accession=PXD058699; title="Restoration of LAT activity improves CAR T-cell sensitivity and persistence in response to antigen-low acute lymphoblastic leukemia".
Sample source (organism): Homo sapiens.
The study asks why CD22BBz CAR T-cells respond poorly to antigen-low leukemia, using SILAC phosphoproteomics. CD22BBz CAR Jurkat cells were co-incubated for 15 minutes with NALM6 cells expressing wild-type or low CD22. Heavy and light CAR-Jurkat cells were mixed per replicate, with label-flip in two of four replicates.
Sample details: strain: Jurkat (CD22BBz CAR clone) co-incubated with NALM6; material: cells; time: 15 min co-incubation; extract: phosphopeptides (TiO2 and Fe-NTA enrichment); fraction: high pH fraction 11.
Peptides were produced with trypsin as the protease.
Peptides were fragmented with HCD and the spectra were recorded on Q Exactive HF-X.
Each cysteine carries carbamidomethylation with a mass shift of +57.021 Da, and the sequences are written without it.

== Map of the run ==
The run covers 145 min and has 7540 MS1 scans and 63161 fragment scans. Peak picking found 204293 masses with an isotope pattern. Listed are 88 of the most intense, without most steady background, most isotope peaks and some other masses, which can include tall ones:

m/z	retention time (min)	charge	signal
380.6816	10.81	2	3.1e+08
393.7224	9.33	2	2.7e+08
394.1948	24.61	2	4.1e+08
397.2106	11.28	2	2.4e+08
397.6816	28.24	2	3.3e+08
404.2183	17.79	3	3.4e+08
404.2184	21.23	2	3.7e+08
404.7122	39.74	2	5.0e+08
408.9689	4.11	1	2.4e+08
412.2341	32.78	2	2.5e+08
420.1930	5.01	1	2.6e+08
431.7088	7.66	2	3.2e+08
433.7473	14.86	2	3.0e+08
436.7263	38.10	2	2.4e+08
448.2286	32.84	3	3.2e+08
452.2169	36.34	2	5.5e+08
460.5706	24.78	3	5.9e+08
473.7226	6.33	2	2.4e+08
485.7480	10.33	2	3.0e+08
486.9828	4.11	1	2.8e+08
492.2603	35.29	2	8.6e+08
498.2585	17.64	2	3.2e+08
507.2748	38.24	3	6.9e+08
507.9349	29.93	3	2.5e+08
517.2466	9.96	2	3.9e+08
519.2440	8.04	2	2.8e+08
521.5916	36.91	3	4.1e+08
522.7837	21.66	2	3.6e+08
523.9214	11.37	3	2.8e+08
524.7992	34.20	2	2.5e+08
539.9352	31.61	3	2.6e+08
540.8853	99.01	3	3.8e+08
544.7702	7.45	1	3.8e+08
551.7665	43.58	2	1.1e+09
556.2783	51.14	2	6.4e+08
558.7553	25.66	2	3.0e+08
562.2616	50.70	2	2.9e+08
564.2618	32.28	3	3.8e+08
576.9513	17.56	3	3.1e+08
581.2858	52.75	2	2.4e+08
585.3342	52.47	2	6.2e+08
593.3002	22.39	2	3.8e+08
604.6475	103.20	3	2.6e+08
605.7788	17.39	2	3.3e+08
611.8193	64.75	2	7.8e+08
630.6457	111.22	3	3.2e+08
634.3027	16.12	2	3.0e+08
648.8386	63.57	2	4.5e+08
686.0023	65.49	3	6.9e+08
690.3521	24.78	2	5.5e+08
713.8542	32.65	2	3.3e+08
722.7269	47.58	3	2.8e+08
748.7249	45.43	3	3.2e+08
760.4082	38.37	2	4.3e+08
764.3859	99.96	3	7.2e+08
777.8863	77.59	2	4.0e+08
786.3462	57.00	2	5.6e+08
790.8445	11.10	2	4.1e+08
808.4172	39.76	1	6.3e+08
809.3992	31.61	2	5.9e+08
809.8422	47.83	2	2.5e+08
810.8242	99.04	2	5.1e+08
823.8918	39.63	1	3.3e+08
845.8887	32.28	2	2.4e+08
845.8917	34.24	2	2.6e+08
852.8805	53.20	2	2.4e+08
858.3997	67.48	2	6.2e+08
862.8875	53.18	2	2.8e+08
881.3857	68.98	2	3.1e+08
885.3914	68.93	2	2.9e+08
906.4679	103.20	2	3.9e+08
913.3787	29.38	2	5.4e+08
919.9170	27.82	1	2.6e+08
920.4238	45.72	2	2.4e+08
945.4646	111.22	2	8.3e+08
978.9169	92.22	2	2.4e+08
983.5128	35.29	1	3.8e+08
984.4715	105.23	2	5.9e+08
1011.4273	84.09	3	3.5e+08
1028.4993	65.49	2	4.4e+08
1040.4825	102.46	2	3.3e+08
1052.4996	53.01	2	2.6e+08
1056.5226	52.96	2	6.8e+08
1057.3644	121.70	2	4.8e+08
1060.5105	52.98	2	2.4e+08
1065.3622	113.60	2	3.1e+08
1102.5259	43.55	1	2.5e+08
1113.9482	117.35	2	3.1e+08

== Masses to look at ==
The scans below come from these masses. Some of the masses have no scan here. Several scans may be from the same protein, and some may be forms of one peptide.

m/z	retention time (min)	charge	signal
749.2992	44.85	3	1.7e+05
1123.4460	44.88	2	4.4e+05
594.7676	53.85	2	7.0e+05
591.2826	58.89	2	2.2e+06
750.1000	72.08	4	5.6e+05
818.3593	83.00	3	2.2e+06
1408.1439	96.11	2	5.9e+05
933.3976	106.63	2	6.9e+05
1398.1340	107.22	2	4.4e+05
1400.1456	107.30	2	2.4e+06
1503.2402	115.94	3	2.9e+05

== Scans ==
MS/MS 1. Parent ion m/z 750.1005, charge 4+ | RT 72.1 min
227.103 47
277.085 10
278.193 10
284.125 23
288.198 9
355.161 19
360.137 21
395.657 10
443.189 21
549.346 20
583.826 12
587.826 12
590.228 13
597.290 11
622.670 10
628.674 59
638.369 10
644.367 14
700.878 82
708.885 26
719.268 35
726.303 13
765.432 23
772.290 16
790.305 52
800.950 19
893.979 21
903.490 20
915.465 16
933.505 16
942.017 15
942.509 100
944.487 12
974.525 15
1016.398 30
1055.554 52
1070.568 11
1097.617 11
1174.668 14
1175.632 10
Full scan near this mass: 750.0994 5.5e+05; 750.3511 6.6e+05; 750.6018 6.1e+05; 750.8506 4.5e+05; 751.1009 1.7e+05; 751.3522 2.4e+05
Putative peptide: GSTS(+79.97)GAM(+15.99)EAPEPGEALELSLAGAHGHGVHK(+4.03) (0.40); GS(+79.97)TSGAM(+15.99)EAPEPGEALELSLAGAHGHGVHK(+4.03) (0.35); GST(+79.97)SGAM(+15.99)EAPEPGEALELSLAGAHGHGVHK(+4.03) (0.20)
These differ only in where the modification sits.
Protein: INO80 complex subunit B (INO80B, Q9C086)
Marked peaks, taking the likeliest candidate:
227.103 47 internal-PE
277.085 10 internal-M(+15.99)E
278.193 10 ?
284.125 23 internal-EPG
288.198 9 y2
355.161 19 internal-PGEA
360.137 21 ?
395.657 10 ?
443.189 21 b6-H3PO4
549.346 20 ?
583.826 12 ?
587.826 12 y12++
590.228 13 b7-H3PO4
597.290 11 internal-PGEALE
622.670 10 ?
628.674 59 y19+++
638.369 10 y6
644.367 14 y13++
700.878 82 ?
708.885 26 y14++
719.268 35 b8-H3PO4
726.303 13 ?
765.432 23 y15++
772.290 16 ?
790.305 52 b9-H3PO4
800.950 19 y16++
893.979 21 y18++
903.490 20 y9
915.465 16 ?
933.505 16 y19-H2O++
942.017 15 ?
942.509 100 y19++
944.487 12 ?
974.525 15 y10
1016.398 30 b11-H3PO4
1055.554 52 y21++
1070.568 11 ?
1097.617 11 ?
1174.668 14 ?
1175.632 10 ?

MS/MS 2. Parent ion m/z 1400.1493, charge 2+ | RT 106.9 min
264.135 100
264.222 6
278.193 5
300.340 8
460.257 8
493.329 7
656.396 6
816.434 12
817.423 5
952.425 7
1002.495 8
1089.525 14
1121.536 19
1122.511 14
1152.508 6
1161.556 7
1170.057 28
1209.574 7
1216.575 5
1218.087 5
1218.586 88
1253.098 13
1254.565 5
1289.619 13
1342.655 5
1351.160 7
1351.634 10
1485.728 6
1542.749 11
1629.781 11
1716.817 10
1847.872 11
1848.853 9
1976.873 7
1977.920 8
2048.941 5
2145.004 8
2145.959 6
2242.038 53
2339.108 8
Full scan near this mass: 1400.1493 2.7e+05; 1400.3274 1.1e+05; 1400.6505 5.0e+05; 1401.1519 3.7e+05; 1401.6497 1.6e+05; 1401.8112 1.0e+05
Putative peptide: VPS(+79.97)PPPPAEMSSGPVAESWCYTQIK(+4.03) (0.99)
Protein: Speckle-type POZ protein (SPOP, O43791)
Marked peaks:
264.135 100 ?
264.222 6 y2
278.193 5 ?
300.340 8 ?
460.257 8 b5-H3PO4
493.329 7 y4
656.396 6 y5
816.434 12 y6
817.423 5 ?
952.425 7 b9
1002.495 8 y7
1089.525 14 y8
1121.536 19 y20++
1122.511 14 ?
1152.508 6 ?
1161.556 7 y21-NH3++
1170.057 28 y21++
1209.574 7 y22-H2O++
1216.575 5 b13-H3PO4
1218.087 5 ?
1218.586 88 y9
1253.098 13 y23-H3PO4++
1254.565 5 ?
1289.619 13 y10
1342.655 5 ?
1351.160 7 precursor-H3PO4++
1351.634 10 ?
1485.728 6 y12
1542.749 11 y13
1629.781 11 y14
1716.817 10 y15
1847.872 11 y16
1848.853 9 ?
1976.873 7 y17
1977.920 8 ?
2048.941 5 ?
2145.004 8 y19
2145.959 6 ?
2242.038 53 y20
2339.108 8 y21

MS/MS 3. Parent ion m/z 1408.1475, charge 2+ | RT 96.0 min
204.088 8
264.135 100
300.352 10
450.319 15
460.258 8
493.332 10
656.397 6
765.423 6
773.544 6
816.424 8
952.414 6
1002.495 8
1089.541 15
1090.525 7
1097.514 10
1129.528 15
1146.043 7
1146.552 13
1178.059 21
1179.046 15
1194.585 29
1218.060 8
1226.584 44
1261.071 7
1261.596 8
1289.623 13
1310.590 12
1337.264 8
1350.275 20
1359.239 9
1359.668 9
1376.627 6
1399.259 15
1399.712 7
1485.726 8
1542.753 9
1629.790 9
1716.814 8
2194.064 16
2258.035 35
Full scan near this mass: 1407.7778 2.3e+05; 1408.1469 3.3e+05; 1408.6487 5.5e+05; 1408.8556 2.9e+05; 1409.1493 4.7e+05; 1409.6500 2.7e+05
Against scan 2, the neutral mass is about 16.00 Da heavier. Shared peaks include that scan's y6, y7, y8, y10, y12, y13, y14 and y15. Moved by the same mass, divided by the ion's charge: scan 2's y20 to 2258.035, y20++ to 1129.528, y21++ to 1178.059.
Putative peptide: VPS(+79.97)PPPPAEM(+15.99)SSGPVAESWCYTQIK(+4.03) (0.99)
Protein: Speckle-type POZ protein (SPOP, O43791)
Marked peaks:
204.088 8 ?
264.135 100 ?
300.352 10 ?
450.319 15 ?
460.258 8 b5-H3PO4
493.332 10 y4
656.397 6 y5
765.423 6 ?
773.544 6 ?
816.424 8 y6
952.414 6 b9
1002.495 8 y7
1089.541 15 y8
1090.525 7 ?
1097.514 10 ?
1129.528 15 y20++
1146.043 7 ?
1146.552 13 ?
1178.059 21 y21++
1179.046 15 ?
1194.585 29 y22-CH4SO++
1218.060 8 y22-NH3++
1226.584 44 y22++
1261.071 7 y23-H3PO4++
1261.596 8 ?
1289.623 13 y10
1310.590 12 ?
1337.264 8 ?
1350.275 20 ?
1359.239 9 ?
1359.668 9 ?
1376.627 6 ?
1399.259 15 ?
1399.712 7 ?
1485.726 8 y12
1542.753 9 y13
1629.790 9 y14
1716.814 8 y15
2194.064 16 ?
2258.035 35 y20

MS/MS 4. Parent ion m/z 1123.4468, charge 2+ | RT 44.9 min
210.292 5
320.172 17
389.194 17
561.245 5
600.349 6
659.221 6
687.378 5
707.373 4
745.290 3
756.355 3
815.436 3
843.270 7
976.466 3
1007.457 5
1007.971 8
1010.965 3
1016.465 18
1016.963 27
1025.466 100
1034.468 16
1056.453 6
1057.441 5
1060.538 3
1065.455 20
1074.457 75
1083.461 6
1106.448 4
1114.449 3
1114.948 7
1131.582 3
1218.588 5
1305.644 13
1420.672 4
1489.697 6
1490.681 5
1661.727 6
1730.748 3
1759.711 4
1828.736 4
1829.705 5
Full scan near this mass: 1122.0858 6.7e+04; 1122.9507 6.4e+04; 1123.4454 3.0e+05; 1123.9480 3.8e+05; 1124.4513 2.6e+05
Putative peptide: RYS(+79.97)GDS(+79.97)DSSASSAQSGPLGTR (0.99)
Protein: GAS2-like protein 1 (GAS2L1, Q99501)
Marked peaks:
210.292 5 ?
320.172 17 b2
389.194 17 b3-H3PO4
561.245 5 b5-H3PO4
600.349 6 y6
659.221 6 b5
687.378 5 y7
707.373 4 ?
745.290 3 ?
756.355 3 ?
815.436 3 y8
843.270 7 b7-H3PO4
976.466 3 ?
1007.457 5 ?
1007.971 8 ?
1010.965 3 ?
1016.465 18 ?
1016.963 27 ?
1025.466 100 ?
1034.468 16 ?
1056.453 6 ?
1057.441 5 ?
1060.538 3 y11
1065.455 20 ?
1074.457 75 precursor-H3PO4++
1083.461 6 ?
1106.448 4 ?
1114.449 3 precursor-H2O++
1114.948 7 precursor-H2O++ isotope
1131.582 3 y12
1218.588 5 ?
1305.644 13 y14
1420.672 4 y15
1489.697 6 y16-H3PO4
1490.681 5 ?
1661.727 6 y18-H3PO4
1730.748 3 ?
1759.711 4 y18
1828.736 4 y19-H3PO4
1829.705 5 ?

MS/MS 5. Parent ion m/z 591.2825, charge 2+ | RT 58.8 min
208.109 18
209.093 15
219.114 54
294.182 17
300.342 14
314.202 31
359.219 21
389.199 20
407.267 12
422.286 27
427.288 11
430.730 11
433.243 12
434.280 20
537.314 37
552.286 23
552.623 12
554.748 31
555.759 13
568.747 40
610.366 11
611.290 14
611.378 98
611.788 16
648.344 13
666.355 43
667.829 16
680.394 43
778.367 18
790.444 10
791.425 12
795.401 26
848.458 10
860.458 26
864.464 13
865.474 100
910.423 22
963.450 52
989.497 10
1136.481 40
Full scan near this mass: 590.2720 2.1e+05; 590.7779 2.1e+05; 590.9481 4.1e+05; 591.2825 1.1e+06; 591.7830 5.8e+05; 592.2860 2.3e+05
Putative peptide: AFGQS(+79.97)PSLYK(+4.03) (0.99)
Protein: Zinc finger protein 90 homolog (ZFP90, Q8TF47)
Marked peaks:
208.109 18 ?
209.093 15 ?
219.114 54 b2
294.182 17 ?
300.342 14 ?
314.202 31 y2
359.219 21 ?
389.199 20 ?
407.267 12 ?
422.286 27 ?
427.288 11 y3
430.730 11 ?
433.243 12 y8-H3PO4++
434.280 20 ?
537.314 37 ?
552.286 23 ?
552.623 12 ?
554.748 31 ?
555.759 13 y9++
568.747 40 ?
610.366 11 ?
611.290 14 ?
611.378 98 y5
611.788 16 ?
648.344 13 ?
666.355 43 ?
667.829 16 ?
680.394 43 y6-H3PO4
778.367 18 y6
790.444 10 ?
791.425 12 ?
795.401 26 ?
848.458 10 ?
860.458 26 ?
864.464 13 ?
865.474 100 y8-H3PO4
910.423 22 ?
963.450 52 y8
989.497 10 ?
1136.481 40 ?

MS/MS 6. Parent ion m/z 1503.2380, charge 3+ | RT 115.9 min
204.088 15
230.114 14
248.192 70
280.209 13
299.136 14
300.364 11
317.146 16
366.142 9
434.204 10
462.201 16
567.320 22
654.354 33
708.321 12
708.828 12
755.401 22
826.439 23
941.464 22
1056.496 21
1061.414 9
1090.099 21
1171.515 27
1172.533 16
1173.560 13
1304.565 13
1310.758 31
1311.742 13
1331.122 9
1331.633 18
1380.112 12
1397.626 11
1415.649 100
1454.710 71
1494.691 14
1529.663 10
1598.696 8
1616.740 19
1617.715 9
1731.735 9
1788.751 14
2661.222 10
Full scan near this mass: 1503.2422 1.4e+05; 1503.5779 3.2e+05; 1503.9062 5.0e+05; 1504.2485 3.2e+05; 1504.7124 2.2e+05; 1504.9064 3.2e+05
Putative peptide: TQSYPTDWS(+79.97)DDES(+79.97)NNPFSSTDANGDSNPFDDDATSGTEVR(+6.02) (0.25); TQSYPT(+79.97)DWSDDES(+79.97)NNPFSSTDANGDSNPFDDDATSGTEVR(+6.02) (0.15); TQSYPT(+79.97)DWS(+79.97)DDESNNPFSSTDANGDSNPFDDDATSGTEVR(+6.02) (0.10)
These differ only in where the modification sits.
Protein: Isoform 2 of Protein kinase C and casein kinase substrate in neurons protein 2 (PACSIN2, Q9UNF0-2) (or a close relative), if the peptide is right
Marked peaks, taking the likeliest candidate:
204.088 15 ?
230.114 14 b2
248.192 70 ?
280.209 13 y2
299.136 14 b3-H2O
300.364 11 ?
317.146 16 b3
366.142 9 ?
434.204 10 ?
462.201 16 b4-H2O
567.320 22 y5
654.354 33 y6
708.321 12 y13++
708.828 12 y13++ isotope
755.401 22 y7
826.439 23 y8
941.464 22 y9
1056.496 21 y10
1061.414 9 ?
1090.099 21 ?
1171.515 27 y11
1172.533 16 ?
1173.560 13 ?
1304.565 13 y25++
1310.758 31 ?
1311.742 13 ?
1331.122 9 ?
1331.633 18 ?
1380.112 12 ?
1397.626 11 y13-H2O
1415.649 100 y13
1454.710 71 ?
1494.691 14 ?
1529.663 10 y14
1598.696 8 y15-H2O
1616.740 19 y15
1617.715 9 ?
1731.735 9 y16
1788.751 14 y17
2661.222 10 ?

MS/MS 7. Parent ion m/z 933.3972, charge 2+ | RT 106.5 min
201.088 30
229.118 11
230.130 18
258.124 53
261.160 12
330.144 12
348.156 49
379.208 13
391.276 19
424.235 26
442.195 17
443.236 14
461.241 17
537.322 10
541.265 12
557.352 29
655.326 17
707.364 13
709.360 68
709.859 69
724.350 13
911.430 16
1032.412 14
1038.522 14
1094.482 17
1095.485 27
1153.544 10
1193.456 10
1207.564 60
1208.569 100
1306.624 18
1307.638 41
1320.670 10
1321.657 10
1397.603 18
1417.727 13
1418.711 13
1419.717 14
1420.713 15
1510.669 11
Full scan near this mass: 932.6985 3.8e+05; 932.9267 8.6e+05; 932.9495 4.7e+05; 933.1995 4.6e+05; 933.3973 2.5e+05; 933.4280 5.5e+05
Putative peptide: AWLDEDSNLS(+79.97)PS(+79.97)PLR(+6.02) (0.95)
Protein: INO80 complex subunit B (INO80B, Q9C086)
Marked peaks:
201.088 30 ?
229.118 11 ?
230.130 18 a2
258.124 53 b2
261.160 12 ?
330.144 12 ?
348.156 49 ?
379.208 13 ?
391.276 19 y3
424.235 26 ?
442.195 17 ?
443.236 14 ?
461.241 17 ?
537.322 10 ?
541.265 12 ?
557.352 29 y5-H3PO4
655.326 17 y5
707.364 13 ?
709.360 68 ?
709.859 69 ?
724.350 13 y6-H3PO4
911.430 16 ?
1032.412 14 y8-NH3
1038.522 14 y9-H3PO4
1094.482 17 ?
1095.485 27 ?
1153.544 10 y10-H3PO4
1193.456 10 b10-H2O
1207.564 60 ?
1208.569 100 ?
1306.624 18 ?
1307.638 41 ?
1320.670 10 ?
1321.657 10 ?
1397.603 18 y12-H3PO4
1417.727 13 ?
1418.711 13 ?
1419.717 14 ?
1420.713 15 ?
1510.669 11 y13-H3PO4

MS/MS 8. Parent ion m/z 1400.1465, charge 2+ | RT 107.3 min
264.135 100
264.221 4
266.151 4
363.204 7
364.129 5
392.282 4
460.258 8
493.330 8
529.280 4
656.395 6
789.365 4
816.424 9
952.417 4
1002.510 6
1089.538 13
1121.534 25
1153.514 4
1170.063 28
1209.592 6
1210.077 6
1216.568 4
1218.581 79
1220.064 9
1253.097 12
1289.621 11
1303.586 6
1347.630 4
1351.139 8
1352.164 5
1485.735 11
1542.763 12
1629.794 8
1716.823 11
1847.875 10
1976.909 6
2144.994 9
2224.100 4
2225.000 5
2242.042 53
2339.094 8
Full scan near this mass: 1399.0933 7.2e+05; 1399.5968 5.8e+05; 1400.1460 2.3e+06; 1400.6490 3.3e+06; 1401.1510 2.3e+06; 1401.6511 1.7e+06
The same precursor as scan 2 and at about the same time. Shared peaks include scan 2's y15, y16, y17, y19, y20, y20++, y21 and y21++.
Putative peptide: VPS(+79.97)PPPPAEMSSGPVAESWCYTQIK(+4.03) (0.99)
Protein: Speckle-type POZ protein (SPOP, O43791)
Marked peaks:
264.135 100 ?
264.221 4 y2
266.151 4 b3-H3PO4
363.204 7 b4-H3PO4
364.129 5 b3
392.282 4 y3
460.258 8 b5-H3PO4
493.330 8 y4
529.280 4 ?
656.395 6 y5
789.365 4 ?
816.424 9 y6
952.417 4 b9
1002.510 6 y7
1089.538 13 y8
1121.534 25 y20++
1153.514 4 ?
1170.063 28 y21++
1209.592 6 y22-H2O++
1210.077 6 y22-NH3++
1216.568 4 b13-H3PO4
1218.581 79 y9
1220.064 9 ?
1253.097 12 y23-H3PO4++
1289.621 11 y10
1303.586 6 ?
1347.630 4 ?
1351.139 8 precursor-H3PO4++
1352.164 5 ?
1485.735 11 y12
1542.763 12 y13
1629.794 8 y14
1716.823 11 y15
1847.875 10 y16
1976.909 6 y17
2144.994 9 y19
2224.100 4 ?
2225.000 5 y20-NH3
2242.042 53 y20
2339.094 8 y21

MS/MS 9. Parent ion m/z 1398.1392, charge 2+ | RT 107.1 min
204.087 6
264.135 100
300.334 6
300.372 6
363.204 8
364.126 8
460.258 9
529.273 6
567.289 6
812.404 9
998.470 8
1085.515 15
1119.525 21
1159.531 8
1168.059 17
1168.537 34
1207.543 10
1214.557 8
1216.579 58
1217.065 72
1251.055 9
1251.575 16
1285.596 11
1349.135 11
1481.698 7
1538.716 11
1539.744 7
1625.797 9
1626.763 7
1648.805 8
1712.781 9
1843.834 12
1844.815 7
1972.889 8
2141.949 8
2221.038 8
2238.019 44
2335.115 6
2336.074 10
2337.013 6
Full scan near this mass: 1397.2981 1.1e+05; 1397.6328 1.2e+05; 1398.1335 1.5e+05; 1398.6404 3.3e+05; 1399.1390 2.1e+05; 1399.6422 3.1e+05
Relative to scan 8, this peptide measures about 4.01 Da lighter. The peaks in common include that scan's b3. Shifted by that mass: that scan's y6 to 812.404, y8 to 1085.515, y9 to 1214.557, y10 to 1285.596, y12 to 1481.698.
Putative peptide: VPS(+79.97)PPPPAEMSSGPVAESWCYTQIK (0.90)
Protein: Speckle-type POZ protein (SPOP, O43791)
Marked peaks:
204.087 6 ?
264.135 100 ?
300.334 6 ?
300.372 6 ?
363.204 8 b4-H3PO4
364.126 8 b3
460.258 9 b5-H3PO4
529.273 6 ?
567.289 6 ?
812.404 9 y6
998.470 8 y7
1085.515 15 y8
1119.525 21 y20++
1159.531 8 b12-H3PO4
1168.059 17 y21++
1168.537 34 ?
1207.543 10 y22-H2O++
1214.557 8 y9
1216.579 58 y22++
1217.065 72 ?
1251.055 9 y23-H3PO4++
1251.575 16 ?
1285.596 11 y10
1349.135 11 precursor-H3PO4++
1481.698 7 y12
1538.716 11 y13
1539.744 7 ?
1625.797 9 y14
1626.763 7 ?
1648.805 8 ?
1712.781 9 y15
1843.834 12 y16
1844.815 7 ?
1972.889 8 y17
2141.949 8 ?
2221.038 8 y20-NH3
2238.019 44 y20
2335.115 6 y21
2336.074 10 ?
2337.013 6 ?

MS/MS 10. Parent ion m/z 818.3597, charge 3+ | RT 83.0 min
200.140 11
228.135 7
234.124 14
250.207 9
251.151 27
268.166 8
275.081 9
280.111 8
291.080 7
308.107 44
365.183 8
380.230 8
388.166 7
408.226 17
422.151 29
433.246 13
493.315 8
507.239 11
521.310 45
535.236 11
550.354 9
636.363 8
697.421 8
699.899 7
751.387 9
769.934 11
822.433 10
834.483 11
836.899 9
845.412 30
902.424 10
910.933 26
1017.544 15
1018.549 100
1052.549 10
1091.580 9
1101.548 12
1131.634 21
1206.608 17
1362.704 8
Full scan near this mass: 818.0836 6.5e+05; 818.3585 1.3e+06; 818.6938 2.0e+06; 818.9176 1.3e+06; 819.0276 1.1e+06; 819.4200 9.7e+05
Putative peptide: FCNIMGS(+79.97)SNGVDQEHFSNVVK(+4.03) (0.60); FCNIMGSS(+79.97)NGVDQEHFSNVVK(+4.03) (0.40)
These differ only in where the modification sits.
Protein: Tropomodulin-3 (TMOD3, Q9NYL9)
Marked peaks, taking the likeliest candidate:
200.140 11 ?
228.135 7 ?
234.124 14 ?
250.207 9 y2
251.151 27 ?
268.166 8 ?
275.081 9 ?
280.111 8 a2
291.080 7 ?
308.107 44 b2
365.183 8 ?
380.230 8 ?
388.166 7 internal-CNI
408.226 17 ?
422.151 29 b3
433.246 13 ?
493.315 8 ?
507.239 11 a4
521.310 45 ?
535.236 11 b4
550.354 9 y5
636.363 8 ?
697.421 8 y6
699.899 7 ?
751.387 9 ?
769.934 11 ?
822.433 10 ?
834.483 11 y7
836.899 9 ?
845.412 30 y16-H3PO4++
902.424 10 ?
910.933 26 y17-H3PO4++
1017.544 15 ?
1018.549 100 ?
1052.549 10 ?
1091.580 9 y9
1101.548 12 ?
1131.634 21 ?
1206.608 17 y10
1362.704 8 y12

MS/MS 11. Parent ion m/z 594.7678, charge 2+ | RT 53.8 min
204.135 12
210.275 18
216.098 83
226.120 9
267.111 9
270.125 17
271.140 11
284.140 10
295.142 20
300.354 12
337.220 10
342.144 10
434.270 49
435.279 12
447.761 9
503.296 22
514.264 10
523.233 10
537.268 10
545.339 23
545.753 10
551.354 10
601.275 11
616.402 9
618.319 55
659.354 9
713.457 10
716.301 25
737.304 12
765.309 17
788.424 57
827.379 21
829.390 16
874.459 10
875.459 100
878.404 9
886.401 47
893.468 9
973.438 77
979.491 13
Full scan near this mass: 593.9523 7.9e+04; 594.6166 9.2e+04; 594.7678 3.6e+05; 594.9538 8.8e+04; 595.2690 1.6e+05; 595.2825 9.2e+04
Putative peptide: NTSGIDS(+79.97)PWK(+4.03) (0.99)
Protein: Period circadian protein homolog 2 (PER2, O15055)
Marked peaks:
204.135 12 ?
210.275 18 ?
216.098 83 b2
226.120 9 ?
267.111 9 ?
270.125 17 ?
271.140 11 ?
284.140 10 internal-PW
295.142 20 ?
300.354 12 ?
337.220 10 y2
342.144 10 b4-H2O
434.270 49 y3
435.279 12 ?
447.761 9 ?
503.296 22 y4-H3PO4
514.264 10 ?
523.233 10 ?
537.268 10 ?
545.339 23 ?
545.753 10 ?
551.354 10 ?
601.275 11 y4
616.402 9 ?
618.319 55 y5-H3PO4
659.354 9 ?
713.457 10 ?
716.301 25 y5
737.304 12 ?
765.309 17 ?
788.424 57 y7-H3PO4
827.379 21 ?
829.390 16 y6
874.459 10 ?
875.459 100 y8-H3PO4
878.404 9 ?
886.401 47 y7
893.468 9 ?
973.438 77 y8
979.491 13 ?

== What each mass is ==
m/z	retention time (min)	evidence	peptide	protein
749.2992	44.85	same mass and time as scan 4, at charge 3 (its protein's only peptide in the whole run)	RYS(+79.97)GDS(+79.97)DSSASSAQSGPLGTR	GAS2L1 (rests on one peptide)
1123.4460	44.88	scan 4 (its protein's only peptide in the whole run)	RYS(+79.97)GDS(+79.97)DSSASSAQSGPLGTR	GAS2L1 (rests on one peptide)
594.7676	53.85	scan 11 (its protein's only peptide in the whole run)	NTSGIDS(+79.97)PWK(+4.03)	PER2 (rests on one peptide)
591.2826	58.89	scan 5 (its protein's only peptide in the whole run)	AFGQS(+79.97)PSLYK(+4.03)	ZFP90 (rests on one peptide)
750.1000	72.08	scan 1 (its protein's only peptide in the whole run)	GSTS(+79.97)GAM(+15.99)EAPEPGEALELSLAGAHGHGVHK(+4.03) (site uncertain)	INO80B (rests on one peptide)
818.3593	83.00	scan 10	FCNIMGS(+79.97)SNGVDQEHFSNVVK(+4.03) (site uncertain)	TMOD3
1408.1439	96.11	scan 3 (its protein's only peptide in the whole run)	VPS(+79.97)PPPPAEM(+15.99)SSGPVAESWCYTQIK(+4.03)	SPOP (rests on one peptide)
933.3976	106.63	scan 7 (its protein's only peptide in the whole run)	AWLDEDSNLS(+79.97)PS(+79.97)PLR(+6.02)	INO80B (rests on one peptide)
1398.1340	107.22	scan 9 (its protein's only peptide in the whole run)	VPS(+79.97)PPPPAEMSSGPVAESWCYTQIK	SPOP (rests on one peptide)
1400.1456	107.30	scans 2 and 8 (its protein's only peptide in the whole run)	VPS(+79.97)PPPPAEMSSGPVAESWCYTQIK(+4.03)	SPOP (rests on one peptide)
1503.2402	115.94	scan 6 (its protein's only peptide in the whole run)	TQSYPTDWS(+79.97)DDES(+79.97)NNPFSSTDANGDSNPFDDDATSGTEVR(+6.02) (only a guess)	PACSIN2 (or a close relative), if the peptide is right (rests on one peptide)

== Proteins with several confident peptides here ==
- Scans 1 and 7: 2 peptides of INO80 complex subunit B (INO80B, Q9C086). These scans cover residues 8-37 and 121-135 of its 356 residues.